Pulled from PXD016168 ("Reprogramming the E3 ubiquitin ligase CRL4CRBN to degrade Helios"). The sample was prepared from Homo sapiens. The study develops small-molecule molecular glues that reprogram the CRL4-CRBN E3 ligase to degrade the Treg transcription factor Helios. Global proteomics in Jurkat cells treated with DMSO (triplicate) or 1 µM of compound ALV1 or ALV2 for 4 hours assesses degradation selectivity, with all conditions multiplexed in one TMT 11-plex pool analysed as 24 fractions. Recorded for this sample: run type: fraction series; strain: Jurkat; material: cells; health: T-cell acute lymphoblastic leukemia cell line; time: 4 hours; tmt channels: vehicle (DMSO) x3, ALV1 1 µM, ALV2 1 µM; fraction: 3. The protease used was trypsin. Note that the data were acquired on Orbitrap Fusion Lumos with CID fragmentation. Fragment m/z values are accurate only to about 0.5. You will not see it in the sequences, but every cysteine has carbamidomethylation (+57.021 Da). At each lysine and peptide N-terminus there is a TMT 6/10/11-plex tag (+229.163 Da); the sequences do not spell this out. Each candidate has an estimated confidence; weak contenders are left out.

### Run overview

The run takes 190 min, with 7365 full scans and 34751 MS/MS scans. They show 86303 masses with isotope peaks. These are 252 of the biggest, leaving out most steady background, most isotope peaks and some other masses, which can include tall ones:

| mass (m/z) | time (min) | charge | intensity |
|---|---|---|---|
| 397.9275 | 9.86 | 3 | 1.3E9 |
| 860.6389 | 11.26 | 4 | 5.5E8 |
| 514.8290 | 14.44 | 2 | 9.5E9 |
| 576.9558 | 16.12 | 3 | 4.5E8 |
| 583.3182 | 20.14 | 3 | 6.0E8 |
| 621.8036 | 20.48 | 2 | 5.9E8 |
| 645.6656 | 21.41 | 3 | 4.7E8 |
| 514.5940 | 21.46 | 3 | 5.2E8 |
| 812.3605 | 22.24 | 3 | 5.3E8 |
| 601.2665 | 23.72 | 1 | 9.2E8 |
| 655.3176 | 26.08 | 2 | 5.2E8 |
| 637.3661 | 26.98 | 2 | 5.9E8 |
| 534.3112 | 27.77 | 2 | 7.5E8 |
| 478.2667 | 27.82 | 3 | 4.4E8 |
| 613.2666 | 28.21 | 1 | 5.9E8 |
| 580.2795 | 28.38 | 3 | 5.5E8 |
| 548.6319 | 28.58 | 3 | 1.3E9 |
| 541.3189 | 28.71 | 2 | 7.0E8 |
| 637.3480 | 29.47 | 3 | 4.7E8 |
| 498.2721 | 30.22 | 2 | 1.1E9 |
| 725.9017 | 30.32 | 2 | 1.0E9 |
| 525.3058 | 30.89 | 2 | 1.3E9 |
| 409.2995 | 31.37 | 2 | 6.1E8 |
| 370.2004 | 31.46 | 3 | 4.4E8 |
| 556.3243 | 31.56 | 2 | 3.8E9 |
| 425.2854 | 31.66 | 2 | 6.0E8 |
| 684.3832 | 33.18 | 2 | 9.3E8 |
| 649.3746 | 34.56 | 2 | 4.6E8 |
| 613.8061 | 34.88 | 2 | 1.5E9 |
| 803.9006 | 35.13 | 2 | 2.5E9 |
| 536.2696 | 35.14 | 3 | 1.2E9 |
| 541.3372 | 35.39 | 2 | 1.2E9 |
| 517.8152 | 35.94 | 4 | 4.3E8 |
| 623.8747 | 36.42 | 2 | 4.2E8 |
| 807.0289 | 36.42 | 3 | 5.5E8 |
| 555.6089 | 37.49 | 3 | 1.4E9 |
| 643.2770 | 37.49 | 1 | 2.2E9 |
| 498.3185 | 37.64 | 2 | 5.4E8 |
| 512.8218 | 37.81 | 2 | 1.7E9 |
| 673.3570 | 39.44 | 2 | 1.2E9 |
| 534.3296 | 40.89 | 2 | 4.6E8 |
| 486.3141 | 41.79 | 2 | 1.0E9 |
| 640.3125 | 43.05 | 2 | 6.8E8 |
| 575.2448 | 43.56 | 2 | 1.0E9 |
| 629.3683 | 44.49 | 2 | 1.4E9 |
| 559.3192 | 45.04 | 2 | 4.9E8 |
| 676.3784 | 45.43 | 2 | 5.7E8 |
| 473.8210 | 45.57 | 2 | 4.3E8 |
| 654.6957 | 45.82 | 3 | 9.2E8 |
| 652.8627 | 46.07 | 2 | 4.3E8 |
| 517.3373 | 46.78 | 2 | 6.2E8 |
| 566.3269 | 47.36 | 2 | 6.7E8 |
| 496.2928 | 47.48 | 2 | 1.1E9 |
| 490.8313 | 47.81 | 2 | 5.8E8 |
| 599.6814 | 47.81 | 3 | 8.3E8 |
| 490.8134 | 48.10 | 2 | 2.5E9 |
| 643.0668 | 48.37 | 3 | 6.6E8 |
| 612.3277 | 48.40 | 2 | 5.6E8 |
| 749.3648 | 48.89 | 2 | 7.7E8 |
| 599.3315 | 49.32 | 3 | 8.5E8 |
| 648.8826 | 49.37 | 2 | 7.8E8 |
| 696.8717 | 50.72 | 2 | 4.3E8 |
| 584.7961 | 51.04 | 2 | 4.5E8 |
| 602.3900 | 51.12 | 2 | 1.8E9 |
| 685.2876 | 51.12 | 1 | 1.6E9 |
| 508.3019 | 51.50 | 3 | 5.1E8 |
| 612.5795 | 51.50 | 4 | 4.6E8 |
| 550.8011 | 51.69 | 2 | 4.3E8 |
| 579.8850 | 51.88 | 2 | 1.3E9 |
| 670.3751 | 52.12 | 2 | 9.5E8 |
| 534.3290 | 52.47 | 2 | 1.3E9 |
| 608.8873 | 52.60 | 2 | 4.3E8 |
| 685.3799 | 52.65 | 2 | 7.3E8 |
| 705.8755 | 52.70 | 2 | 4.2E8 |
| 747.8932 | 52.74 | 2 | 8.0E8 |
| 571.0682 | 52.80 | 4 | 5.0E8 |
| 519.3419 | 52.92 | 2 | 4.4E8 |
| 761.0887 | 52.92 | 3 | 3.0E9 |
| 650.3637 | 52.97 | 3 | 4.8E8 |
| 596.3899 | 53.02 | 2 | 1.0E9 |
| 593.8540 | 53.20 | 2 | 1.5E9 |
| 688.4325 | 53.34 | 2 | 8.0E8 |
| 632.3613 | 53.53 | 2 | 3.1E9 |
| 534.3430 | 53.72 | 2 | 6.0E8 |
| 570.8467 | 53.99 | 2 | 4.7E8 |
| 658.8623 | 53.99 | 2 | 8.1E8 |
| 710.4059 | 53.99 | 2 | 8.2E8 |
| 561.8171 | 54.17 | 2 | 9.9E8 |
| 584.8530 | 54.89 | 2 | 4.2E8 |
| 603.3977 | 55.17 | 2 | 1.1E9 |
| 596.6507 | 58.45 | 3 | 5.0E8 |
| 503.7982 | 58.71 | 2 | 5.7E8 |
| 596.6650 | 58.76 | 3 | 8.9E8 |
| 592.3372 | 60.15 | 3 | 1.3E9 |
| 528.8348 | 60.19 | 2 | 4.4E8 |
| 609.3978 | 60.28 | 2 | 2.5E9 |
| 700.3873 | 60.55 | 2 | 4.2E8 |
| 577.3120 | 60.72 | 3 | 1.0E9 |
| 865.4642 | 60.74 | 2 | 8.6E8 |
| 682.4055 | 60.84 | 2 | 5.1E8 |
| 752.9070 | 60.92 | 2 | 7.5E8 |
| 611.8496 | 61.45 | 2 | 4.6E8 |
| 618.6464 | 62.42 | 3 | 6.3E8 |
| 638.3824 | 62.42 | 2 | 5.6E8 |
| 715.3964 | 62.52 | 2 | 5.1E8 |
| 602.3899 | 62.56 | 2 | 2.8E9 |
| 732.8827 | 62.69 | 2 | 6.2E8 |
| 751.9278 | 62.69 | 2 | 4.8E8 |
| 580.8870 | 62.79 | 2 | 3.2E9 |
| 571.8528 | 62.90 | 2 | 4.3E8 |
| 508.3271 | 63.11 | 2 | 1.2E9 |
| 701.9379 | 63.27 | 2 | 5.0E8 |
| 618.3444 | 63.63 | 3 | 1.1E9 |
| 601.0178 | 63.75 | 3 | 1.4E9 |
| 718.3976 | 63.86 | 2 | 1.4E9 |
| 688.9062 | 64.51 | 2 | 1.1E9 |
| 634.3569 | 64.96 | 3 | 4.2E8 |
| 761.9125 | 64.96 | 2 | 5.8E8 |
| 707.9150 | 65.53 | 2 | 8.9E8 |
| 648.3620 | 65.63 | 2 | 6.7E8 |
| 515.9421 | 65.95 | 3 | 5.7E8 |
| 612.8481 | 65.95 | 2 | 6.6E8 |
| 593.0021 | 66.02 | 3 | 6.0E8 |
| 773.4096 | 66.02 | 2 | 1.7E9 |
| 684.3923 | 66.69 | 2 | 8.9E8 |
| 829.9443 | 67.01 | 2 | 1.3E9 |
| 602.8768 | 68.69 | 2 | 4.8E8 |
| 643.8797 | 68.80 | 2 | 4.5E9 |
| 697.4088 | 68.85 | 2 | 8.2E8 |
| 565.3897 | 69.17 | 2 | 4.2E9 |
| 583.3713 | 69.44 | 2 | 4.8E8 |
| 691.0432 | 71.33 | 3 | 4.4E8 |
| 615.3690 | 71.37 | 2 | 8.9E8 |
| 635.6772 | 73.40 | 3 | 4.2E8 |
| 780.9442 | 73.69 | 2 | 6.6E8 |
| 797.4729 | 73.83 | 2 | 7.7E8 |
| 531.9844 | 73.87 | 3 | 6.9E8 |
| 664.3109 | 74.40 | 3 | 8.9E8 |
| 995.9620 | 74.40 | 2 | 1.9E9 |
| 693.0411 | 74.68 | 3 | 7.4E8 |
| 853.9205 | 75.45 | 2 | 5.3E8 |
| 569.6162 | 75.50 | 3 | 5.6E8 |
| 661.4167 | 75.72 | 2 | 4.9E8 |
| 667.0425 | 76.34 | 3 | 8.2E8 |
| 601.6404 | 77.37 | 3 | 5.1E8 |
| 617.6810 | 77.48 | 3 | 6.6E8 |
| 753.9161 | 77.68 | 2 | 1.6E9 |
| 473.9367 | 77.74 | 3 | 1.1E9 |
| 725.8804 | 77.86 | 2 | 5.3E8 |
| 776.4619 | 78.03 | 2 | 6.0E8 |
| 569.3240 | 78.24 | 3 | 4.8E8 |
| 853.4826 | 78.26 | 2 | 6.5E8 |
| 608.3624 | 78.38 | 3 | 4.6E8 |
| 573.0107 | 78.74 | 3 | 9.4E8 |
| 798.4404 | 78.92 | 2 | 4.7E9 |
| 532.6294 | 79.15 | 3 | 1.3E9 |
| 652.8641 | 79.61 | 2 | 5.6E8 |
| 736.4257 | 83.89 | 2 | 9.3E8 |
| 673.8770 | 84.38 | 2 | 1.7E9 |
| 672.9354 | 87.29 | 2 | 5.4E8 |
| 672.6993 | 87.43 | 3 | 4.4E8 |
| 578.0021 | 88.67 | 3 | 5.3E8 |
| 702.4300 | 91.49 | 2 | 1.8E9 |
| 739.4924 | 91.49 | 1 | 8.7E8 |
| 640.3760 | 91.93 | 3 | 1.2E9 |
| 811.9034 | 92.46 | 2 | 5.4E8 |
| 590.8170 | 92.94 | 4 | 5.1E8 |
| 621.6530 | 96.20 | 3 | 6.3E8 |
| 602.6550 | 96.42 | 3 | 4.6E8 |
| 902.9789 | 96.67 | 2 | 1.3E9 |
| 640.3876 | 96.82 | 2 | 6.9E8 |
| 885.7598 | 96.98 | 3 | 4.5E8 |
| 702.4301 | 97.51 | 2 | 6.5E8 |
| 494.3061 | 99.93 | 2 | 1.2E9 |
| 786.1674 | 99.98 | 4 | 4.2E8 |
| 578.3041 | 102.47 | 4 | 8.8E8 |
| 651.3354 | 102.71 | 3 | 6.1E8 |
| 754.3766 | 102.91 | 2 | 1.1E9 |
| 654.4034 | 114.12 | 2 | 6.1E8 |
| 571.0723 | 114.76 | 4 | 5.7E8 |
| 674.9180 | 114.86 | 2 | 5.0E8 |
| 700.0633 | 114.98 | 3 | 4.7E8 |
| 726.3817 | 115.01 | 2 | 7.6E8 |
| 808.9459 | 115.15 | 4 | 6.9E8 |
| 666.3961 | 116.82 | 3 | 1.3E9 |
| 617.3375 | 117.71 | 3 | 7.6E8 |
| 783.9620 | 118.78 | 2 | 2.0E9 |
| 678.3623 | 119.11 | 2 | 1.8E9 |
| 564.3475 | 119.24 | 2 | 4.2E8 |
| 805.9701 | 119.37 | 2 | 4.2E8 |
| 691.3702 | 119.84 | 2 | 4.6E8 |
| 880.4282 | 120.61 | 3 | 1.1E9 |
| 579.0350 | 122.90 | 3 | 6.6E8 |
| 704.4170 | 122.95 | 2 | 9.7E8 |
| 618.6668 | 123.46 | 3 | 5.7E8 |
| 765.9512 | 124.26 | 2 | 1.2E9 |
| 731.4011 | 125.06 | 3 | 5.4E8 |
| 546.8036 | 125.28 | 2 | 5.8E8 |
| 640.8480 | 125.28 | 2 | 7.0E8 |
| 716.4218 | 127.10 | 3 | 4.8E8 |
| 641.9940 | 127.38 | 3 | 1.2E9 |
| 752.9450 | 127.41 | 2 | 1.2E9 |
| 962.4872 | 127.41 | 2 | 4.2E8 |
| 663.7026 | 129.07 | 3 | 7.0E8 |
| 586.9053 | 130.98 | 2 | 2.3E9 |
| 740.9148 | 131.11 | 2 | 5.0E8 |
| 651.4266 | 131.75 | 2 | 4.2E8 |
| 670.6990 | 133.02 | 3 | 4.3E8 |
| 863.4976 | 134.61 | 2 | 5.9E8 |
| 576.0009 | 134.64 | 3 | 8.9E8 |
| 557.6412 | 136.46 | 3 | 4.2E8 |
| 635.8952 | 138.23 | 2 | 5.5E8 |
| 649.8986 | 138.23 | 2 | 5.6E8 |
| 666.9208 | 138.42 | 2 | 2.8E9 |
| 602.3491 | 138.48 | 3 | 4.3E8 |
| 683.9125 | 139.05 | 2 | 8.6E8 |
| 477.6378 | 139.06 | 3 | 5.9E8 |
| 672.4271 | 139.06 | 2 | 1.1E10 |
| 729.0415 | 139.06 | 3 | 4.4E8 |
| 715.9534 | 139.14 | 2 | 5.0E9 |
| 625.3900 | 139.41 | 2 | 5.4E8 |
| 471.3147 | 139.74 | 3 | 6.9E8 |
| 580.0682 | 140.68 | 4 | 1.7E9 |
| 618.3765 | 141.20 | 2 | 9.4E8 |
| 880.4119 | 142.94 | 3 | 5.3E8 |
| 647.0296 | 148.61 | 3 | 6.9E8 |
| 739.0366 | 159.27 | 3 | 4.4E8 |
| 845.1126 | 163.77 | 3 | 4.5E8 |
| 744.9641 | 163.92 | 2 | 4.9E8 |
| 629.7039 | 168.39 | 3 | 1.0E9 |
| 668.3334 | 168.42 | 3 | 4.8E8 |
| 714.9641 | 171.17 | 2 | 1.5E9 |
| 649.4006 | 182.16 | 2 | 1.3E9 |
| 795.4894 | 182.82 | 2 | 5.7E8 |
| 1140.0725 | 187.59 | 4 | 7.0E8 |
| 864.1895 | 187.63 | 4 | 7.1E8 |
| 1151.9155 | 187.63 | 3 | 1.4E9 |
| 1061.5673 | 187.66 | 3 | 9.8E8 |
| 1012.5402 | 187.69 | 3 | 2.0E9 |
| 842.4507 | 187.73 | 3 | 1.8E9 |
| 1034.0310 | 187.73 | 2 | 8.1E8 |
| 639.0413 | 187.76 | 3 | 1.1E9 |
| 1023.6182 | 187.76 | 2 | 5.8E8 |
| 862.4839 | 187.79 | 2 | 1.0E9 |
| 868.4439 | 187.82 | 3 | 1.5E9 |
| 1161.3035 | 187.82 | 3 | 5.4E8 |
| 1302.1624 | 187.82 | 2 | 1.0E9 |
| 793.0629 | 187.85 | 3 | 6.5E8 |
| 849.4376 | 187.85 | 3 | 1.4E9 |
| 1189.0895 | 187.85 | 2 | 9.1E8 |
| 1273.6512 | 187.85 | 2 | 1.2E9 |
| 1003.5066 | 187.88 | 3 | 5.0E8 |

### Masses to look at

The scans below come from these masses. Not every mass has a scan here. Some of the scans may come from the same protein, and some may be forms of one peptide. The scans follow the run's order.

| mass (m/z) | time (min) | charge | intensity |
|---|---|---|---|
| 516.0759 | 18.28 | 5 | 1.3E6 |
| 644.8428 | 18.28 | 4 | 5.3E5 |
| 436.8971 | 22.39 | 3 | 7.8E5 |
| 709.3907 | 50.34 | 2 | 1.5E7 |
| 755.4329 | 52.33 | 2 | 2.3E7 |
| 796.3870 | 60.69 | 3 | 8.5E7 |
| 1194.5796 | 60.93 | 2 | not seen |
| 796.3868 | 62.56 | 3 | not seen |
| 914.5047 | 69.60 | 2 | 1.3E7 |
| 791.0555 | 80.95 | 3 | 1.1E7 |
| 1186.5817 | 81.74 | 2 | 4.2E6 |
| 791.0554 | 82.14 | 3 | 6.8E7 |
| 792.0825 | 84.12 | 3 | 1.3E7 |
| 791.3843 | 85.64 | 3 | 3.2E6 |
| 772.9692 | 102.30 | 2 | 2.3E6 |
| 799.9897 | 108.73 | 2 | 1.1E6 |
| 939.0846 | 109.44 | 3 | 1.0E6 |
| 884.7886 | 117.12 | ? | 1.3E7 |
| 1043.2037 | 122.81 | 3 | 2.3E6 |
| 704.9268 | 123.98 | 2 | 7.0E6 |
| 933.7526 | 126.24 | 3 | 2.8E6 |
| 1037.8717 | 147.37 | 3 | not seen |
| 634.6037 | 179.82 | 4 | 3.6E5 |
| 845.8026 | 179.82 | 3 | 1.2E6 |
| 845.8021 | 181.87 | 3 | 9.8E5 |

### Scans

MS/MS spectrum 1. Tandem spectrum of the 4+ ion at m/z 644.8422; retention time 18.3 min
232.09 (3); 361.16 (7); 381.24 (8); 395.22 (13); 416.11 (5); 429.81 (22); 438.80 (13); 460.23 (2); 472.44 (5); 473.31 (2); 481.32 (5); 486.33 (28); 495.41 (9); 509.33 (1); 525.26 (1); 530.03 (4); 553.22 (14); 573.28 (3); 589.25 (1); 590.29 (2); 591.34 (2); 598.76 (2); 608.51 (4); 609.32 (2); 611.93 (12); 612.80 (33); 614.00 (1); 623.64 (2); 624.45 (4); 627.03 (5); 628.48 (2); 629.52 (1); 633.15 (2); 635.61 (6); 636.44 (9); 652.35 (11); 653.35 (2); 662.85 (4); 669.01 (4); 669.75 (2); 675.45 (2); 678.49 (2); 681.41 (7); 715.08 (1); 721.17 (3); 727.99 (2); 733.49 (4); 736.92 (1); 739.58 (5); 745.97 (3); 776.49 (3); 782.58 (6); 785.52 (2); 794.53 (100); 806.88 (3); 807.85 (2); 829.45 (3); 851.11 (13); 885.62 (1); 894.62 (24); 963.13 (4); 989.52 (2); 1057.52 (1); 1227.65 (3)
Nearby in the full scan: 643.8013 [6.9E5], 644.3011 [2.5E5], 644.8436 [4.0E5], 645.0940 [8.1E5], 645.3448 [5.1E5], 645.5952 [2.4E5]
Rank 1: GEHVHSLPEASVSSKPDEGR, confident
Source protein: OTU domain-containing protein 4 (OTUD4, Q01804)
What each peak is: 232.09: y2, 361.16: y3, 573.28: y5, 681.41: y11++, 745.97: y12++, 794.53: y13++, 530.03: y13+++, 851.11: y14++, 894.62: y15++, 963.13: y16++, 721.17: y18+++, 416.11: b2, 553.22: b3, 652.35: b4, 395.22: b5++, 438.80: b6++, 989.52: b7, 495.41: b7++, 608.51: b9++, 486.33: b7-H2O++, 727.99: b12-H2O++, 429.81: b10+++ or b6-H2O++, 653.35: b4 iso1

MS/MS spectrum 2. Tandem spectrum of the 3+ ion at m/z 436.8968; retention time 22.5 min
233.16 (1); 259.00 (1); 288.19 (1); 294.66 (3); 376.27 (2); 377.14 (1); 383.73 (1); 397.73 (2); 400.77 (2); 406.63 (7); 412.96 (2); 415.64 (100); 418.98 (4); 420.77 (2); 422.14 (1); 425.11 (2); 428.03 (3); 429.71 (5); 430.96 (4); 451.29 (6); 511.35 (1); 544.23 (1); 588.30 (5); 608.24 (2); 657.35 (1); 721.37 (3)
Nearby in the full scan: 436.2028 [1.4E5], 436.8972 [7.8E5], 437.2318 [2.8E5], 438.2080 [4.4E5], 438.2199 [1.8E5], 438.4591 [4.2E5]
Rank 1: M[Oxidation]ACIHYLR, confident
Source protein: OTU domain-containing protein 4 (OTUD4, Q01804)
What each peak is: 451.29: y3, 588.30: y4, 294.66: y4++, 608.24: b3, 721.37: b4, 429.71: b5++

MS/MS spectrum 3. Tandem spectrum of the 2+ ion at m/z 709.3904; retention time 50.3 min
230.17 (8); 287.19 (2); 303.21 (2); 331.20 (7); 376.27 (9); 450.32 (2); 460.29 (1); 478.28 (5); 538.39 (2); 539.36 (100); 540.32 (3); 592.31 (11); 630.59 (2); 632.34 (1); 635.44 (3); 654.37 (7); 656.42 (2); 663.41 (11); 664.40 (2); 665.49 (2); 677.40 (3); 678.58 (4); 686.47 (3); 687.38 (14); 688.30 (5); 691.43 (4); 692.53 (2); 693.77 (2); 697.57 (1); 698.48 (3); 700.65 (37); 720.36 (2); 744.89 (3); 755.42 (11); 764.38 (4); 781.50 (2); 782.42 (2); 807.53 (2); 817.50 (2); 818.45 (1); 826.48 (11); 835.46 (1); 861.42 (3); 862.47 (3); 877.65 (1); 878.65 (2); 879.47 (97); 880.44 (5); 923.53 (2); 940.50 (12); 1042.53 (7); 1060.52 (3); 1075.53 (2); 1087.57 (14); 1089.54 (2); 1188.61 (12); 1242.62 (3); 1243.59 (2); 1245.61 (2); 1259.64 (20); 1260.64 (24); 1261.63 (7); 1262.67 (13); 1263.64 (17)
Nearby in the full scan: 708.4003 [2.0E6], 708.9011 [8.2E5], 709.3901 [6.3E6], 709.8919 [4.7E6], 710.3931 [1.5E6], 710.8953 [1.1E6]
Rank 1: TFNATDYK, confident
Source protein: DDB1- and CUL4-associated factor 1 (DCAF1, Q9Y4B6)
What each peak is: 376.27: y1, 539.36: y2, 654.37: y3, 755.42: y4, 826.48: y5, 940.50: y6, 1087.57: y7, 331.20: b1, 478.28: b2, 592.31: b3, 663.41: b4, 764.38: b5, 879.47: b6, 1042.53: b7, 923.53: y6-NH3, 460.29: b2-H2O, 861.42: b6-H2O, 303.21: a1, 450.32: a2, 635.44: a4, 700.65: p-H2O++, 540.32: y2 iso1, 664.40: b4 iso1, 880.44: b6 iso1

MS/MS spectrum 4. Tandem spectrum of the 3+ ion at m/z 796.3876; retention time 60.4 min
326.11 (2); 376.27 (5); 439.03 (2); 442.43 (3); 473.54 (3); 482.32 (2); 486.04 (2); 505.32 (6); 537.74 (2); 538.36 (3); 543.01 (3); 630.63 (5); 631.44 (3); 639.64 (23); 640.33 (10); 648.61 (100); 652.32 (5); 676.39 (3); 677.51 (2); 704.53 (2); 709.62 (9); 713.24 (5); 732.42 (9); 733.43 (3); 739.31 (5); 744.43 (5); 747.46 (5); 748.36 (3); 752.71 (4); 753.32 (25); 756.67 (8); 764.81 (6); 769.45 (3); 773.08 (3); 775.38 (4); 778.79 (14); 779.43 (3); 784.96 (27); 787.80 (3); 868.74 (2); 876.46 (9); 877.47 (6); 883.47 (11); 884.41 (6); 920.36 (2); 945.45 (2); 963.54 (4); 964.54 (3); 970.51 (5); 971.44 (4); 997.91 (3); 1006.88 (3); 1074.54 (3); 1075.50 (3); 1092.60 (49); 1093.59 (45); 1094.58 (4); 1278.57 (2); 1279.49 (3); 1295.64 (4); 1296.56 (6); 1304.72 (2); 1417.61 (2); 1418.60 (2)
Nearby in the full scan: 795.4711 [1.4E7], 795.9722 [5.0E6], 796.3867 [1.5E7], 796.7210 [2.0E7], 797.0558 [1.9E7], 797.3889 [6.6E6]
Rank 1: IAFDAESEPNNSSGSM[Oxidation]EK, confident
Source protein: Engulfment and cell motility protein 1 (ELMO1, Q92556)
What each peak is: 376.27: y1, 505.32: y2, 739.31: y4, 883.47: y6, 970.51: y7, 1295.64: y10, 648.61: y10++, 756.67: y12++, 676.39: b4, 747.46: b5, 876.46: b6, 963.54: b7, 1092.60: b8, 1417.61: b11, 709.62: b11++, 753.32: b12++, 779.43: y5-NH3, 1278.57: y10-NH3, 1074.54: b8-H2O, 639.64: y10-H2O++ or y10-NH3++, 748.36: b5 iso1, 877.47: b6 iso1, 884.41: y6 iso1, 1418.60: b11 iso1

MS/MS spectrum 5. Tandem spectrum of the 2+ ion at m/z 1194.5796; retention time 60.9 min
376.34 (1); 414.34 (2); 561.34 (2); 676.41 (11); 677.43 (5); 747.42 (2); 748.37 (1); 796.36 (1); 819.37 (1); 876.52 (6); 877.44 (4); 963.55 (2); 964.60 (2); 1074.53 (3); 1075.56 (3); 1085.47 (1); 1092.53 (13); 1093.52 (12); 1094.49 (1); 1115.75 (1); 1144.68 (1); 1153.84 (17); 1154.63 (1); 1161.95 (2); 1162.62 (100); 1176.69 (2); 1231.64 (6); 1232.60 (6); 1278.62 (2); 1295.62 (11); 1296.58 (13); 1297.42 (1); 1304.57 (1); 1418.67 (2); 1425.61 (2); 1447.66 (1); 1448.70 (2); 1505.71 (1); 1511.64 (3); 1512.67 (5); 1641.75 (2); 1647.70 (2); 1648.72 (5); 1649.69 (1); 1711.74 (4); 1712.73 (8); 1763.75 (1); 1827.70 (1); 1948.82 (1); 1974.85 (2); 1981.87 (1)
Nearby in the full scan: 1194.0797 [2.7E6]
Relative to scan 4, the neutral mass is about 1.00 Da heavier. Recurring here: that scan's b4, b5, b6, b7 and b8.
Rank 1: IAFDAESEPNN[Deamidated]SSGSM[Oxidation]EK, possible or IAFDAESEPN[Deamidated]NSSGSM[Oxidation]EK, unlikely
Source protein: Engulfment and cell motility protein 1 (ELMO1, Q92556)
What each peak is (best match): 1085.47: y8, 1296.58: y10, 1512.67: y12, 1712.73: y14, 414.34: b2, 561.34: b3, 676.41: b4, 747.42: b5, 876.52: b6, 963.55: b7, 1092.53: b8, 1418.67: b11, 1505.71: b12, 1278.62: y10-H2O, 1074.53: b8-H2O, 677.43: b4 iso1, 748.37: b5 iso1, 877.44: b6 iso1, 964.60: b7 iso1, 1297.42: y10 iso1

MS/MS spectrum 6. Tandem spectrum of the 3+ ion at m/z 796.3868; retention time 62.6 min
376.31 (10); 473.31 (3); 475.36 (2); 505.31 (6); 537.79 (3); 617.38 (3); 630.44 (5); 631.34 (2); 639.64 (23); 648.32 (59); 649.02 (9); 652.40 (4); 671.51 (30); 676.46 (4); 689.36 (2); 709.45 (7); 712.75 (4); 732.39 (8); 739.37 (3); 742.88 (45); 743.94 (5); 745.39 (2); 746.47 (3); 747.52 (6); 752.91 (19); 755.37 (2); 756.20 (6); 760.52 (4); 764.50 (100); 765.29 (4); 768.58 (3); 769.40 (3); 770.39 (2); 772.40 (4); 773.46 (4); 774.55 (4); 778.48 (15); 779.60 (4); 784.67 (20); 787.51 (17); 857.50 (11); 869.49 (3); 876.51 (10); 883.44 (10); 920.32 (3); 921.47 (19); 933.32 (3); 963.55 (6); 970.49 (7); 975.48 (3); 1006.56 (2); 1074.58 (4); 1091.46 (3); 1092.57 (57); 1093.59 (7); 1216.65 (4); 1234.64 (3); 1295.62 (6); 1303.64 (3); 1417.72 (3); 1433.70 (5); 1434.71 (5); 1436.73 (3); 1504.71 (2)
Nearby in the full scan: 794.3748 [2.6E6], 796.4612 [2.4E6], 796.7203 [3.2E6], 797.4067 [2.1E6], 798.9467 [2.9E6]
Same precursor as scan 4, but 2 min later. The peaks in common include that scan's b12++, y1, y2, y4, y6, y7, y10 and y10++.
Rank 1: IAFDAESEPNNSSGSM[Oxidation]EK, confident
Source protein: Engulfment and cell motility protein 1 (ELMO1, Q92556)
What each peak is: 376.31: y1, 505.31: y2, 652.40: y3, 739.37: y4, 883.44: y6, 970.49: y7, 1295.62: y10, 648.32: y10++, 676.46: b4, 747.52: b5, 876.51: b6, 963.55: b7, 1092.57: b8, 1303.64: b10, 1417.72: b11, 709.45: b11++, 1504.71: b12, 752.91: b12++, 1006.56: b17++, 778.48: y5-H2O, 1074.58: b8-H2O, 787.51: b13-H2O++, 639.64: y10-H2O++ or y10-NH3++, 779.60: y5-H2O iso1, 1093.59: b8 iso1

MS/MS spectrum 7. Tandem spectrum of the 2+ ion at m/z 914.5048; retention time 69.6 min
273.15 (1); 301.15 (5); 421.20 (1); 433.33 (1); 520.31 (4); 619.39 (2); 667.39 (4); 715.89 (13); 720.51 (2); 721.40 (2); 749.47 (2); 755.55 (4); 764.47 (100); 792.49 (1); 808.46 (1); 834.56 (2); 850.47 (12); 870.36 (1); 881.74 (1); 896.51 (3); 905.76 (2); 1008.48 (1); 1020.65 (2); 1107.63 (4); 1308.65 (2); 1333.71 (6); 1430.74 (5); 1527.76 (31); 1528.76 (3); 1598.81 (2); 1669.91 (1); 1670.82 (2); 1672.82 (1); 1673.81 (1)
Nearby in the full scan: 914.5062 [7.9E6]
Rank 1: APPPESWNTVSGK, confident
Source protein: OTU domain-containing protein 4 (OTUD4, Q01804)
What each peak is: 433.33: y2, 520.31: y3, 619.39: y4, 720.51: y5, 834.56: y6, 1020.65: y7, 1107.63: y8, 1333.71: y10, 667.39: y10++, 1430.74: y11, 715.89: y11++, 1527.76: y12, 764.47: y12++, 301.15: b1, 808.46: b6, 1308.65: b10, 755.55: y12-H2O++, 1528.76: y12 iso1

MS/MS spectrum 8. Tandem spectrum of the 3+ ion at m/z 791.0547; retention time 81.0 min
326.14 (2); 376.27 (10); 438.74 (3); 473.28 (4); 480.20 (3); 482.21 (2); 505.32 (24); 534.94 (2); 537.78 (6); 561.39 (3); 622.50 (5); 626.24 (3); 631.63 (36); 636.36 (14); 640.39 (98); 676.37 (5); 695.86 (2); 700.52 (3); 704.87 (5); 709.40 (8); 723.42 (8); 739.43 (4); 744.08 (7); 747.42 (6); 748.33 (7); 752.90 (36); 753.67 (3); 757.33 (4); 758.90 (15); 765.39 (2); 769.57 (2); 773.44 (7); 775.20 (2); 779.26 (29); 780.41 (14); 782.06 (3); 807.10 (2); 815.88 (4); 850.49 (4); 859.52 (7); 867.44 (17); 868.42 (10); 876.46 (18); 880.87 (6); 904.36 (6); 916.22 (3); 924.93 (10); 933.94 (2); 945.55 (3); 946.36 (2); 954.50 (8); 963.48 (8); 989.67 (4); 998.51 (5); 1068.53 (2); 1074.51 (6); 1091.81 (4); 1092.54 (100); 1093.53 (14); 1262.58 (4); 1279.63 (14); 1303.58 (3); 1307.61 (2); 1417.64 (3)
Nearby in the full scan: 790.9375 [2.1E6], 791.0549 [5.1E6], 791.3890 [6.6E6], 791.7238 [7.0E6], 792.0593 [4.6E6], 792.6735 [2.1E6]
Compared with scan 6, this peptide measures about 16.00 Da lighter. Recurring here: scan 6's b7, b8, b10, b11, b11++, b12++, y1 and y2. Shifted by that mass, divided by the ion's charge: scan 6's b17++ to 998.51, y3 to 636.36, y4 to 723.42, y6 to 867.44, y7 to 954.50.
Rank 1: IAFDAESEPNNSSGSMEK, confident
Source protein: Engulfment and cell motility protein 1 (ELMO1, Q92556)
What each peak is: 376.27: y1, 505.32: y2, 636.36: y3, 723.42: y4, 780.41: y5, 867.44: y6, 954.50: y7, 1068.53: y8, 1279.63: y10, 640.39: y10++, 704.87: y11++, 748.33: y12++, 561.39: b3, 676.37: b4, 747.42: b5, 876.46: b6, 963.48: b7, 1092.54: b8, 1303.58: b10, 1417.64: b11, 709.40: b11++, 752.90: b12++, 933.94: b16++, 998.51: b17++, 850.49: y6-NH3, 1262.58: y10-NH3, 695.86: y11-H2O++, 945.55: b7-H2O, 1074.51: b8-H2O, 815.88: b14-H2O++, 924.93: b16-H2O++, 1093.53: b8 iso1

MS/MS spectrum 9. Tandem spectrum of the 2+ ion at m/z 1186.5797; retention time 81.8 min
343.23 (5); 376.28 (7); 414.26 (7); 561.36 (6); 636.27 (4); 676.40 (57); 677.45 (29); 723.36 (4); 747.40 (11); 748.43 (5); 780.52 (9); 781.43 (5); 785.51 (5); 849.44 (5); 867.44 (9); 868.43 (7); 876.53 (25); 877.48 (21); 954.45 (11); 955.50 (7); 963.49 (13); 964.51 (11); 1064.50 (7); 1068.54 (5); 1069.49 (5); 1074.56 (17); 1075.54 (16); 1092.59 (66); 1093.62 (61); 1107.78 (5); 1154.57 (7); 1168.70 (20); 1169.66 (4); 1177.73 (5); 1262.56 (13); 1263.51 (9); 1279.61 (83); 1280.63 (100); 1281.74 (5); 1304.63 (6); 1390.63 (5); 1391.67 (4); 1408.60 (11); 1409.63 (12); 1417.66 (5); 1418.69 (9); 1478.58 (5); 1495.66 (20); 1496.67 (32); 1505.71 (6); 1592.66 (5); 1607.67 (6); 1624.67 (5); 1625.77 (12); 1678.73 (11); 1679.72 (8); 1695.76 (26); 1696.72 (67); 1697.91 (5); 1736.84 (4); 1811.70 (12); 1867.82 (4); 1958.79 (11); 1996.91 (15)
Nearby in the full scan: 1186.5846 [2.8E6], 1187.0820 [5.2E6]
Compared with scan 8, the neutral mass is about 1.00 Da heavier. Recurring here: that scan's b8, y1, y3, y4, y5, y6, y7 and y8.
Rank 1: IAFDAESEPN[Deamidated]NSSGSMEK, likely or IAFDAESEPNN[Deamidated]SSGSMEK, unlikely
Source protein: Engulfment and cell motility protein 1 (ELMO1, Q92556)
What each peak is (best match): 376.28: y1, 636.27: y3, 723.36: y4, 780.52: y5, 867.44: y6, 954.45: y7, 1068.54: y8, 1280.63: y10, 1409.63: y11, 1496.67: y12, 1625.77: y13, 1696.72: y14, 1811.70: y15, 1958.79: y16, 343.23: b1, 414.26: b2, 561.36: b3, 676.40: b4, 747.40: b5, 876.53: b6, 963.49: b7, 1092.59: b8, 1304.63: b10, 1418.69: b11, 1505.71: b12, 1592.66: b13, 1736.84: b15, 1867.82: b16, 1996.91: b17, 849.44: y6-H2O, 1262.56: y10-H2O, 1478.58: y12-H2O, 1607.67: y13-H2O, 1678.73: y14-H2O, 1074.56: b8-H2O, 1064.50: a8, 1390.63: a11, 1177.73: p-H2O++, 677.45: b4 iso1, 748.43: b5 iso1, 781.43: y5 iso1, 955.50: y7 iso1, 1263.51: y10-H2O iso1, 1281.74: y10 iso1, 1697.91: y14 iso1

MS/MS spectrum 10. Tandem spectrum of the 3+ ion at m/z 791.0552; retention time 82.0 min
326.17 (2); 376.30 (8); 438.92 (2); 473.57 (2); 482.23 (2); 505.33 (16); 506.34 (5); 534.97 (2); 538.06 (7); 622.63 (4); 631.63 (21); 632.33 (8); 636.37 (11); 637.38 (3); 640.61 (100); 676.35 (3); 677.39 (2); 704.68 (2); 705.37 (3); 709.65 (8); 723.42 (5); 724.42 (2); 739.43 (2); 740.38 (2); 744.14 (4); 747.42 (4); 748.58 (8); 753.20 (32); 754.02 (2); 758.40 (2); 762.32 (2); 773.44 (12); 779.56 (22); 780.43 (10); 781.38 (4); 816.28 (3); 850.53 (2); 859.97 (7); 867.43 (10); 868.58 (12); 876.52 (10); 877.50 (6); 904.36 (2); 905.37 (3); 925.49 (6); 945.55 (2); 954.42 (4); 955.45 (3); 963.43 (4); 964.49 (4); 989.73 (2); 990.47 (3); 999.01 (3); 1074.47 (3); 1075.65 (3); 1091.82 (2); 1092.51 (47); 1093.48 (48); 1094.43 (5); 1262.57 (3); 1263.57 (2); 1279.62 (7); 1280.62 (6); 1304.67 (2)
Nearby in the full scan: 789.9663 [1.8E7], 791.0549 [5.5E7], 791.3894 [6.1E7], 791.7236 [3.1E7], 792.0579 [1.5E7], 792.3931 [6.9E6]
The same precursor as scan 8. Shared peaks include that scan's y3, y4, y5, y6, y7, y10, y10++ and y12++.
Rank 1: IAFDAESEPNNSSGSMEK, confident
Source protein: Engulfment and cell motility protein 1 (ELMO1, Q92556)
What each peak is: 376.30: y1, 505.33: y2, 636.37: y3, 723.42: y4, 780.43: y5, 867.43: y6, 954.42: y7, 534.97: y8++, 1279.62: y10, 640.61: y10++, 748.58: y12++, 676.35: b4, 747.42: b5, 876.52: b6, 963.43: b7, 1092.51: b8, 753.20: b12++, 868.58: b15++, 1262.57: y10-NH3, 945.55: b7-H2O, 1074.47: b8-H2O, 631.63: y10-H2O++ or y10-NH3++, 506.34: y2 iso1, 637.38: y3 iso1, 724.42: y4 iso1, 781.38: y5 iso1, 877.50: b6 iso1, 955.45: y7 iso1, 1263.57: y10-NH3 iso1, 1280.62: y10 iso1

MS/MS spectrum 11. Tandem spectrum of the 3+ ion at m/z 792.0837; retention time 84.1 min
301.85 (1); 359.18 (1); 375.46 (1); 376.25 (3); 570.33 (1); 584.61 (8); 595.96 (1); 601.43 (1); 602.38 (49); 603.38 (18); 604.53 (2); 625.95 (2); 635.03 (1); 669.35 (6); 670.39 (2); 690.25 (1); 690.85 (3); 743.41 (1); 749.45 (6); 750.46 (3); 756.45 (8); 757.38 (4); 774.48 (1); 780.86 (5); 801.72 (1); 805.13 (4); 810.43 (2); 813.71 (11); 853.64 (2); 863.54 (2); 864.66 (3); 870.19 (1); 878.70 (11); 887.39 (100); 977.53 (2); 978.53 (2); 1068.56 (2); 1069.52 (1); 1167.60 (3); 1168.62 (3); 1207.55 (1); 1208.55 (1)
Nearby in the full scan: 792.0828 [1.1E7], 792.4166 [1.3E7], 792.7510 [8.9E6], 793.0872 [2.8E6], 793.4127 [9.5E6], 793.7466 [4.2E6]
Rank 1: EPNVSPSQVTENNFPEK, confident
Source protein: OTU domain-containing protein 4 (OTUD4, Q01804)
What each peak is: 376.25: y1, 602.38: y3, 749.45: y4, 863.54: y5, 977.53: y6, 570.33: b3, 669.35: b4, 756.45: b5, 1068.56: b8, 1167.60: b9, 584.61: b9++, 813.71: b13++, 887.39: b14++, 625.95: b10-H2O++, 603.38: y3 iso1, 670.39: b4 iso1, 750.46: y4 iso1, 757.38: b5 iso1, 978.53: y6 iso1

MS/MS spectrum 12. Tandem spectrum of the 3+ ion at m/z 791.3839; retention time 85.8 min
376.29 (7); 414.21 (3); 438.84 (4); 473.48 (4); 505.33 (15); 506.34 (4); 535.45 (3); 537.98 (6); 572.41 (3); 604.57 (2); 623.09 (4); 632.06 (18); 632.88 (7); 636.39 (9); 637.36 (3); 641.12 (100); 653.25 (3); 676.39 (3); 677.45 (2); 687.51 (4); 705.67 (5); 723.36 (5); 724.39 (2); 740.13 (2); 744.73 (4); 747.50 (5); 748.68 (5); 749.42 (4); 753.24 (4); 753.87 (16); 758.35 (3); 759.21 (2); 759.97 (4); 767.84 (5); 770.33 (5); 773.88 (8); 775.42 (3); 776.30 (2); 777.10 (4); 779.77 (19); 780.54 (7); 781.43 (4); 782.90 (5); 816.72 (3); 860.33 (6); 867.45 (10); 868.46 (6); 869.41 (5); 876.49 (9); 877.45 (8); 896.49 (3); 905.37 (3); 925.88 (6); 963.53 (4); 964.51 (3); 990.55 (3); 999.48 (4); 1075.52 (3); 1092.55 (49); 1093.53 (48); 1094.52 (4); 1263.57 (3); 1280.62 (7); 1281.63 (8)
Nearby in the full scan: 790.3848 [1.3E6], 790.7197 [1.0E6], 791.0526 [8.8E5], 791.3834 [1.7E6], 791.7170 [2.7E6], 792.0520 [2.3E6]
Against scan 10, this peptide measures about 0.99 Da heavier. The peaks in common include scan 10's b6, b7, b8, y1, y2, y3, y4 and y6.
Rank 1: IAFDAESEPNN[Deamidated]SSGSMEK, possible or IAFDAESEPN[Deamidated]NSSGSMEK, possible
Source protein: Engulfment and cell motility protein 1 (ELMO1, Q92556)
What each peak is (best match): 376.29: y1, 505.33: y2, 636.39: y3, 723.36: y4, 867.45: y6, 1280.62: y10, 641.12: y10++, 414.21: b2, 676.39: b4, 747.50: b5, 876.49: b6, 963.53: b7, 1092.55: b8, 632.06: y10-H2O++, 506.34: y2 iso1, 637.36: y3 iso1, 724.39: y4 iso1, 868.46: y6 iso1

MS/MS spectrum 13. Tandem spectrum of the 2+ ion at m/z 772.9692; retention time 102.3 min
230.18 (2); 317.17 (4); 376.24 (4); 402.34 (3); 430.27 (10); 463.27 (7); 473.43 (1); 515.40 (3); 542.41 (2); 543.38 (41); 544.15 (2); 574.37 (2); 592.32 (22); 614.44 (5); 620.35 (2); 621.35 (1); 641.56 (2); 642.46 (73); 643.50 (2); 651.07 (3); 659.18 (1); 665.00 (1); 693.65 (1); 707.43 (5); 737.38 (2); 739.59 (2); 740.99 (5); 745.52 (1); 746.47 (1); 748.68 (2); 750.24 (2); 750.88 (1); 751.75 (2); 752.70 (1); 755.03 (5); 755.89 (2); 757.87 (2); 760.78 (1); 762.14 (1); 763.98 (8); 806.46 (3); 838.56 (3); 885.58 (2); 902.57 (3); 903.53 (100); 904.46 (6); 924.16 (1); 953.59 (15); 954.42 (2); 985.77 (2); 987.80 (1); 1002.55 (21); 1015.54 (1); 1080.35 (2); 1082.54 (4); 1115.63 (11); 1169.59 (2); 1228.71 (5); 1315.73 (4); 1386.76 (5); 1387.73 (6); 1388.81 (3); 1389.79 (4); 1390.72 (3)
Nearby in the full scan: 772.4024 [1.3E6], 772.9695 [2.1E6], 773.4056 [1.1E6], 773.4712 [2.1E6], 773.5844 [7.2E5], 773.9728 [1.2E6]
Rank 1: SLLVPVDESK, confident
Source protein: E3 ubiquitin-protein ligase MYCBP2 (MYCBP2, O75592)
What each peak is: 376.24: y1, 463.27: y2, 592.32: y3, 707.43: y4, 806.46: y5, 903.53: y6, 1002.55: y7, 1115.63: y8, 1228.71: y9, 317.17: b1, 430.27: b2, 543.38: b3, 642.46: b4, 838.56: b6, 953.59: b7, 1082.54: b8, 402.34: a2, 515.40: a3, 614.44: a4, 763.98: p-H2O++, 643.50: b4 iso1, 904.46: y6 iso1, 954.42: b7 iso1

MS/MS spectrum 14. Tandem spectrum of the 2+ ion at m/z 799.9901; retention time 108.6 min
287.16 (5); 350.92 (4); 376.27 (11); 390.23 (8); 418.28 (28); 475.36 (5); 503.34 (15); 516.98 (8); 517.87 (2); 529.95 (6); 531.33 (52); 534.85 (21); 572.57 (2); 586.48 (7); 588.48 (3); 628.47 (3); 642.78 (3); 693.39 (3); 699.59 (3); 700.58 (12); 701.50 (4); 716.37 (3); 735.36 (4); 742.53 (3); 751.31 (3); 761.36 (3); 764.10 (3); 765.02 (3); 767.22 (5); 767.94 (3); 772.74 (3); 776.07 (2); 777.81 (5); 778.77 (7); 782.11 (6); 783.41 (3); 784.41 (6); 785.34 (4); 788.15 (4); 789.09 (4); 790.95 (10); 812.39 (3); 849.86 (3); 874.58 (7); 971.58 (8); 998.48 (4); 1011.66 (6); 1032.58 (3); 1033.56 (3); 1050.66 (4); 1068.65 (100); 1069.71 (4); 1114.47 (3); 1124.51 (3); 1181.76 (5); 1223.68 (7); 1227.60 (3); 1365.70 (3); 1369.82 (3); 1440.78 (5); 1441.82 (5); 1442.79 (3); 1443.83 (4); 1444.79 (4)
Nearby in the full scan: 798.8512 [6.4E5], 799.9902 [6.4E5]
Rank 1: GMIPPGTQLVK, confident
Source protein: E3 ubiquitin-protein ligase MYCBP2 (MYCBP2, O75592)
What each peak is: 376.27: y1, 475.36: y2, 588.48: y3, 716.37: y4, 874.58: y6, 971.58: y7, 1068.65: y8, 534.85: y8++, 1181.76: y9, 287.16: b1, 418.28: b2, 531.33: b3, 628.47: b4, 1011.66: b8, 1124.51: b9, 1223.68: b10, 1050.66: y8-H2O, 390.23: a2, 503.34: a3, 790.95: p-H2O++, 1069.71: y8 iso1

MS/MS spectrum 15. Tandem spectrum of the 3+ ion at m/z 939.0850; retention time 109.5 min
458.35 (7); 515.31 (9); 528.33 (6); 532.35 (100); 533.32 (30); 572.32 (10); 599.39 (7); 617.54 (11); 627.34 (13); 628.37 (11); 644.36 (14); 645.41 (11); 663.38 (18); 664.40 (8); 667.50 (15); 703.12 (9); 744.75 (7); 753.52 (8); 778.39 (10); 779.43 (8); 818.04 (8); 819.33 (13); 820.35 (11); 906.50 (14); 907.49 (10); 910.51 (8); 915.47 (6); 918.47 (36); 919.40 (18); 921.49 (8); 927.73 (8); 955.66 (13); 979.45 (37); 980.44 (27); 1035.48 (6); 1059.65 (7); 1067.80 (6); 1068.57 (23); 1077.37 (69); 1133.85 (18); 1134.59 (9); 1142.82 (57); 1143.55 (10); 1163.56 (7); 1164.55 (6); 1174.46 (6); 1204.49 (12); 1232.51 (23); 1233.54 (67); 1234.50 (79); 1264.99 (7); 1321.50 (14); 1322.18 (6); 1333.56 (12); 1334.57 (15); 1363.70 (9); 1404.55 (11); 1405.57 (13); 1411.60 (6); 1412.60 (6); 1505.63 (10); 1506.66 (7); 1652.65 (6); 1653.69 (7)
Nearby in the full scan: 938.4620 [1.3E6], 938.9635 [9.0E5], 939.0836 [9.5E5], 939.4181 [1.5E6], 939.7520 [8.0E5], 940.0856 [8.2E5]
Rank 1: DINSCCPQEATM[Oxidation]QEQDMPFLR, confident
Source protein: E3 ubiquitin-protein ligase MYCBP2 (MYCBP2, O75592)
What each peak is: 532.35: y4, 663.38: y5, 778.39: y6, 906.50: y7, 1035.48: y8, 1163.56: y9, 1411.60: y11, 918.47: y15++, 458.35: b2, 572.32: b3, 819.33: b5, 979.45: b6, 1204.49: b8, 1333.56: b9, 667.50: b9++, 1404.55: b10, 703.12: b10++, 1505.63: b11, 753.52: b11++, 1652.65: b12, 955.66: b14++, 1077.37: b16++, 1142.82: b17++, 1264.99: b19++, 1321.50: b20++, 515.31: y4-NH3, 818.04: b12-H2O++, 533.32: y4 iso1, 664.40: y5 iso1, 907.49: y7 iso1, 980.44: b6 iso1, 1164.55: y9 iso1, 1412.60: y11 iso1, 1506.66: b11 iso1, 1653.69: b12 iso1

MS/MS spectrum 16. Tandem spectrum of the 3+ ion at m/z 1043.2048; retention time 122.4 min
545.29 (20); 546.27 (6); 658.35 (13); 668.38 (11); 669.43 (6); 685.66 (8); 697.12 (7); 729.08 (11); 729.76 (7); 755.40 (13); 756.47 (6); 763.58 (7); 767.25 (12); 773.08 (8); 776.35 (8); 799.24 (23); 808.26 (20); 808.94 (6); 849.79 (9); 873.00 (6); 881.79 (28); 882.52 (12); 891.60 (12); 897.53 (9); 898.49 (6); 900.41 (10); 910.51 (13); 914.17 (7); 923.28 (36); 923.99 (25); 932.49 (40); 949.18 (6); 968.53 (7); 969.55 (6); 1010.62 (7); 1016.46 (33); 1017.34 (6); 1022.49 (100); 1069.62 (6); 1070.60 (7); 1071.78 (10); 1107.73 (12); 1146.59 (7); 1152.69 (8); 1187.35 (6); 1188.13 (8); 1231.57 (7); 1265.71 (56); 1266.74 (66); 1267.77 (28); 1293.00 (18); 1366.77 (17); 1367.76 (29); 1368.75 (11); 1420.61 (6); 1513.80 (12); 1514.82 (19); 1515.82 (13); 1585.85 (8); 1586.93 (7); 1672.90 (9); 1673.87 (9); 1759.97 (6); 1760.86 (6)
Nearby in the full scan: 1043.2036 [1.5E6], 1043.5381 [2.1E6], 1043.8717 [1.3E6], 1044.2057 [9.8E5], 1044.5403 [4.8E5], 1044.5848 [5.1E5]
Rank 1: EADLPM[Oxidation]TAASHSSAFTPVTAAASPVSLPR, probable
Source protein: DDB1- and CUL4-associated factor 1 (DCAF1, Q9Y4B6)
What each peak is: 668.38: y6, 897.53: y9, 968.53: y10, 1069.62: y11, 1265.71: y13, 1366.77: y14, 1513.80: y15, 900.41: y27+++, 923.99: y28+++, 545.29: b3, 658.35: b4, 729.08: b12++, 808.26: b14++, 881.79: b15++, 1071.78: b19-H2O++, 685.66: y21+++ or b11++, 755.40: y7 or b5, 546.27: b3 iso1, 669.43: y6 iso1, 898.49: y9 iso1

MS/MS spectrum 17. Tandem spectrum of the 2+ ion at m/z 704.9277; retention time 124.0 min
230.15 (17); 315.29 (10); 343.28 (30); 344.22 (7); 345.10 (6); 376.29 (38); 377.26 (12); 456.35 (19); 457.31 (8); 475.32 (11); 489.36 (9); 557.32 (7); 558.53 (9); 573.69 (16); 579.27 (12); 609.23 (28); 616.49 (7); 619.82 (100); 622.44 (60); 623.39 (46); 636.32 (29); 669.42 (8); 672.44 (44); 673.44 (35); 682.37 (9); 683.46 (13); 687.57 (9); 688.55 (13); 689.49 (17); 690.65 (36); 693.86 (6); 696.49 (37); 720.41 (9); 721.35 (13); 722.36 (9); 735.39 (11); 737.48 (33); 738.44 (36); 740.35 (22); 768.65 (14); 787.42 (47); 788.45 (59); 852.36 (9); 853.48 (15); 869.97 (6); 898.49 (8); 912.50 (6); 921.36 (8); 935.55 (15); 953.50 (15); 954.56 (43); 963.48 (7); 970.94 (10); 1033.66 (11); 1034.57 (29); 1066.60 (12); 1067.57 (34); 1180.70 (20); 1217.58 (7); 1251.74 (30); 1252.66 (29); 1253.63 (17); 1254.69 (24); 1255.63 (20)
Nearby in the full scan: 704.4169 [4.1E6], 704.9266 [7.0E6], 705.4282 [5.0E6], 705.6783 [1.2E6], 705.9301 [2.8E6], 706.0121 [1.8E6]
Rank 1: LITDDFVK, confident
Source protein: Melanoma-associated antigen D4 (MAGED4, Q96JG8)
What each peak is: 376.29: y1, 475.32: y2, 622.44: y3, 737.48: y4, 852.36: y5, 953.50: y6, 1066.60: y7, 343.28: b1, 456.35: b2, 557.32: b3, 672.44: b4, 787.42: b5, 1033.66: b7, 720.41: y4-NH3, 935.55: y6-H2O, 315.29: a1, 377.26: y1 iso1

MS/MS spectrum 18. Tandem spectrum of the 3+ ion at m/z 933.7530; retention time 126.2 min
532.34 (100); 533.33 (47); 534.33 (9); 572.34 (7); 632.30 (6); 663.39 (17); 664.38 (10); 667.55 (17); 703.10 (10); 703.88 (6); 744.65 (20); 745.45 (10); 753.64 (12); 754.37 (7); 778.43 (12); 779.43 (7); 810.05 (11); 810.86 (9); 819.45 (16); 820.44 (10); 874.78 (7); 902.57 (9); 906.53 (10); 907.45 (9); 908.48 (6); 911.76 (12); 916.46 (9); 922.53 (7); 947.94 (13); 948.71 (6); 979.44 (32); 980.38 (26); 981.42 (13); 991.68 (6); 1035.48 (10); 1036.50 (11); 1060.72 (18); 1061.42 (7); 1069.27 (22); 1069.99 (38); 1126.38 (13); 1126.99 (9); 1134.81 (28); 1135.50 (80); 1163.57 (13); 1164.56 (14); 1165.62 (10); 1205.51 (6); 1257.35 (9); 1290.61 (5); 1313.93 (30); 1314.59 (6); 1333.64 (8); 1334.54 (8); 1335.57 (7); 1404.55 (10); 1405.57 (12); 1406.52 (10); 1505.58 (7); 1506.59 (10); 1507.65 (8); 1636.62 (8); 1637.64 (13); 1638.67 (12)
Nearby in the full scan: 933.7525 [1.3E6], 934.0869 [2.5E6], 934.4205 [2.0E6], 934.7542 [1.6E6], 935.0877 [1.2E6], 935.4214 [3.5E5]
Against scan 15, this peptide measures about 16.00 Da lighter. Shared peaks include scan 15's b11, b11++, y4, y5, y6, y7, y8 and y9. Shifted by that mass, divided by the ion's charge: scan 15's b12 to 1636.62, b16++ to 1069.27, b17++ to 1134.81.
Rank 1: DINSCCPQEATMQEQDMPFLR, confident
Source protein: E3 ubiquitin-protein ligase MYCBP2 (MYCBP2, O75592)
What each peak is: 532.34: y4, 663.39: y5, 778.43: y6, 906.53: y7, 1035.48: y8, 1163.57: y9, 572.34: b3, 819.45: b5, 979.44: b6, 1333.64: b9, 1404.55: b10, 703.10: b10++, 1505.58: b11, 753.64: b11++, 1636.62: b12, 1069.27: b16++, 1134.81: b17++, 810.05: b12-H2O++, 533.33: y4 iso1, 779.43: y6 iso1, 820.44: b5 iso1

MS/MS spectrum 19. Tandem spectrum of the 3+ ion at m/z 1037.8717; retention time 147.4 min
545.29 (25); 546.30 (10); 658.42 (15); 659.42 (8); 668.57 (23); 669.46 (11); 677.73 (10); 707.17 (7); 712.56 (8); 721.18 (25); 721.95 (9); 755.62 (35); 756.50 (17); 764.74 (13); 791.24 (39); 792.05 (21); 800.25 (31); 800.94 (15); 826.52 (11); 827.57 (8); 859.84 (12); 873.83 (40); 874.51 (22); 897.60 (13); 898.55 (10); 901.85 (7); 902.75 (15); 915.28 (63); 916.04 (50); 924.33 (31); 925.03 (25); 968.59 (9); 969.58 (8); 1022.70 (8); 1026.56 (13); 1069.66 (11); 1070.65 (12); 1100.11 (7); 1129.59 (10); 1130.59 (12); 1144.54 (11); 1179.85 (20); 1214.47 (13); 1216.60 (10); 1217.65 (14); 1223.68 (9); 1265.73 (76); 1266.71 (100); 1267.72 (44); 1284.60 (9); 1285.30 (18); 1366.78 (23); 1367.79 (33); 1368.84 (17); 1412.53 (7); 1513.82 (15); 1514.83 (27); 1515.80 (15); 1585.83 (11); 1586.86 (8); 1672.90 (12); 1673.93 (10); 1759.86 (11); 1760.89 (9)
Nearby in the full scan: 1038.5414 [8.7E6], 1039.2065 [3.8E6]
Relative to scan 16, the neutral mass is about 16.00 Da lighter. Recurring here: that scan's b4, y6, y9, y10, y11, y13, y14 and y15. Moved by the same mass, divided by the ion's charge: scan 16's b12++ to 721.18, b14++ to 800.25, b15++ to 873.83.
Rank 1: EADLPMTAASHSSAFTPVTAAASPVSLPR, confident
Source protein: DDB1- and CUL4-associated factor 1 (DCAF1, Q9Y4B6)
What each peak is: 668.57: y6, 826.52: y8, 897.60: y9, 968.59: y10, 1069.66: y11, 1265.73: y13, 1366.78: y14, 1513.82: y15, 1284.60: y26++, 545.29: b3, 658.42: b4, 1129.59: b9, 1216.60: b10, 677.73: b11++, 721.18: b12++, 764.74: b13++, 800.25: b14++, 873.83: b15++, 924.33: b16++, 791.24: b14-H2O++, 915.28: b16-H2O++, 755.62: y7 or b5, 546.30: b3 iso1, 659.42: b4 iso1, 669.46: y6 iso1

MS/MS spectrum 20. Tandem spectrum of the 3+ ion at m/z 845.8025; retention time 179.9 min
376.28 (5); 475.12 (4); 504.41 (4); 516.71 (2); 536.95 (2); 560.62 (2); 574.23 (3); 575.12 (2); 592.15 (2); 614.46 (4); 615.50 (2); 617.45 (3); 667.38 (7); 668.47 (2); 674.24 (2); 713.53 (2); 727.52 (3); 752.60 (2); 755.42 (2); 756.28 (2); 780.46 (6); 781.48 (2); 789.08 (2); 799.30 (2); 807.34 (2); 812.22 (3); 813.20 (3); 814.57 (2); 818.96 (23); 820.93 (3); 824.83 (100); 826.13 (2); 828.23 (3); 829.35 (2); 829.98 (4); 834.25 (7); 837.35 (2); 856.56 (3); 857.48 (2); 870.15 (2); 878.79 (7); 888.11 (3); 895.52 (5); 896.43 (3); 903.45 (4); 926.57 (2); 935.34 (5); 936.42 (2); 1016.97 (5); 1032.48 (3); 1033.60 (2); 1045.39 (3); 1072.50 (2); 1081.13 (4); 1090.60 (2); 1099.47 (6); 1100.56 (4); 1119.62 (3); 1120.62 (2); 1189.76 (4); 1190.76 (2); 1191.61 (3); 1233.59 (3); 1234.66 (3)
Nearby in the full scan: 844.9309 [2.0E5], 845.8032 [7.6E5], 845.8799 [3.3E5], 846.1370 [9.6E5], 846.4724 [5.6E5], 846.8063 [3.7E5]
Rank 1: SLAILESM[Oxidation]VLNSHDLYQK, confident
Source protein: Engulfment and cell motility protein 1 (ELMO1, Q92556)
What each peak is: 376.28: y1, 504.41: y2, 667.38: y3, 780.46: y4, 895.52: y5, 1032.48: y6, 1119.62: y7, 1233.59: y8, 614.46: b4, 727.52: b5, 856.56: b6, 1189.76: b9, 820.93: b13++, 615.50: b4 iso1, 668.47: y3 iso1, 781.48: y4 iso1, 896.43: y5 iso1, 1033.60: y6 iso1, 1120.62: y7 iso1, 1190.76: b9 iso1

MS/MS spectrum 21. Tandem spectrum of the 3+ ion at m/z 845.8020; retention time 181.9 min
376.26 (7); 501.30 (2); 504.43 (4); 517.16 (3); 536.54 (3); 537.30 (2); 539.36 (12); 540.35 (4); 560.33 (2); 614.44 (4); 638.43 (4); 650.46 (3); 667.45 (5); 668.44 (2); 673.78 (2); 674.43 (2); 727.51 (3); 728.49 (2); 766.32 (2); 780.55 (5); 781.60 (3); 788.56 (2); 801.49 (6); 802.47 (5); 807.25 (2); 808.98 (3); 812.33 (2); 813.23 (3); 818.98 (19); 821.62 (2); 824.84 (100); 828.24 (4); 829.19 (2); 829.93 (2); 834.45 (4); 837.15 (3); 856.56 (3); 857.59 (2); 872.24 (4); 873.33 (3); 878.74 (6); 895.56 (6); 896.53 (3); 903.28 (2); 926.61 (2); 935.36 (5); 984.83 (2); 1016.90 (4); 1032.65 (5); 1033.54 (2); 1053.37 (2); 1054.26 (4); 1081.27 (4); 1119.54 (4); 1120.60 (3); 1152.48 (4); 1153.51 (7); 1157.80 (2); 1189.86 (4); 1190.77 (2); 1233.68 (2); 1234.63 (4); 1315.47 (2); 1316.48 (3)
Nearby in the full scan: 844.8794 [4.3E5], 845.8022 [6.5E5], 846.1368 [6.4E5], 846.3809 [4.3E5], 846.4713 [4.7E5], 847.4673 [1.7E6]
Same precursor as scan 20, but 2 min later. The peaks in common include that scan's b9, y1, y2, y3, y4, y5, y6 and y8.
Rank 1: SLAILESM[Oxidation]VLNSHDLYQK, confident
Source protein: Engulfment and cell motility protein 1 (ELMO1, Q92556)
What each peak is: 376.26: y1, 504.43: y2, 667.45: y3, 780.55: y4, 895.56: y5, 1032.65: y6, 1233.68: y8, 501.30: b3, 614.44: b4, 727.51: b5, 856.56: b6, 1189.86: b9, 650.46: y3-NH3, 668.44: y3 iso1, 728.49: b5 iso1, 781.60: y4 iso1, 896.53: y5 iso1, 1033.54: y6 iso1, 1190.77: b9 iso1

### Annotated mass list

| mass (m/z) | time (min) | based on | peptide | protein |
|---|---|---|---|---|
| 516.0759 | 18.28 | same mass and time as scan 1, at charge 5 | GEHVHSLPEASVSSKPDEGR | OTUD4 |
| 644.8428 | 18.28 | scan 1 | GEHVHSLPEASVSSKPDEGR | OTUD4 |
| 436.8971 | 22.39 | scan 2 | M[Oxidation]ACIHYLR | OTUD4 |
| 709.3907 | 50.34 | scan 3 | TFNATDYK | DCAF1 |
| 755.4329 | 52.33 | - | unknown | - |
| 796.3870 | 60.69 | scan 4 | IAFDAESEPNNSSGSM[Oxidation]EK | ELMO1 |
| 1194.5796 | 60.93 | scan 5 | IAFDAESEPNN[Deamidated]SSGSM[Oxidation]EK (uncertain) | ELMO1 |
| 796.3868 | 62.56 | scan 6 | IAFDAESEPNNSSGSM[Oxidation]EK | ELMO1 |
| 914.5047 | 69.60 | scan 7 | APPPESWNTVSGK | OTUD4 |
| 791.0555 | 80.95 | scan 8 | IAFDAESEPNNSSGSMEK | ELMO1 |
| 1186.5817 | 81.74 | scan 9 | IAFDAESEPN[Deamidated]NSSGSMEK (uncertain) | ELMO1 |
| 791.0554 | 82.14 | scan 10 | IAFDAESEPNNSSGSMEK | ELMO1 |
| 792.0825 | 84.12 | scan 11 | EPNVSPSQVTENNFPEK | OTUD4 |
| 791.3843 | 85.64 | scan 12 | IAFDAESEPNN[Deamidated]SSGSMEK (site uncertain) | ELMO1 |
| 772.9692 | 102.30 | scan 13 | SLLVPVDESK | MYCBP2 |
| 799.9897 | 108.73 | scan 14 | GMIPPGTQLVK | MYCBP2 |
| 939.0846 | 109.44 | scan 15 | DINSCCPQEATM[Oxidation]QEQDMPFLR | MYCBP2 |
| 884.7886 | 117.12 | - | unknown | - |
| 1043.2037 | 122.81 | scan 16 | EADLPM[Oxidation]TAASHSSAFTPVTAAASPVSLPR | DCAF1 |
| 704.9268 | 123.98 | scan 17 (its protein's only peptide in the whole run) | LITDDFVK | MAGED4 (rests on one peptide) |
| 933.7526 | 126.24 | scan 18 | DINSCCPQEATMQEQDMPFLR | MYCBP2 |
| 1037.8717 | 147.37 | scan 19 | EADLPMTAASHSSAFTPVTAAASPVSLPR | DCAF1 |
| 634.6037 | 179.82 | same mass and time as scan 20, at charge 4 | SLAILESM[Oxidation]VLNSHDLYQK | ELMO1 |
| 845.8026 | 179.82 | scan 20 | SLAILESM[Oxidation]VLNSHDLYQK | ELMO1 |
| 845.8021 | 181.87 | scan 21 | SLAILESM[Oxidation]VLNSHDLYQK | ELMO1 |

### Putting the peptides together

- Scans 1, 2, 7 and 11: 4 peptides of OTU domain-containing protein 4 (OTUD4, Q01804). These scans cover residues 66-73, 122-138, 331-343 and 917-936 of its 1114 residues.
- Scans 3, 16 and 19: 2 peptides of DDB1- and CUL4-associated factor 1 (DCAF1, Q9Y4B6). These scans cover residues 873-901 and 1336-1343 of its 1507 residues.
- Scans 4, 5, 6, 8, 9, 10, 12, 20 and 21: 2 peptides of Engulfment and cell motility protein 1 (ELMO1, Q92556). These scans cover residues 201-218 and 330-347 of its 727 residues.
- Scans 13, 14, 15 and 18: 3 peptides of E3 ubiquitin-protein ligase MYCBP2 (MYCBP2, O75592). These scans cover residues 2448-2458, 2547-2556 and 2565-2585 of its 4678 residues.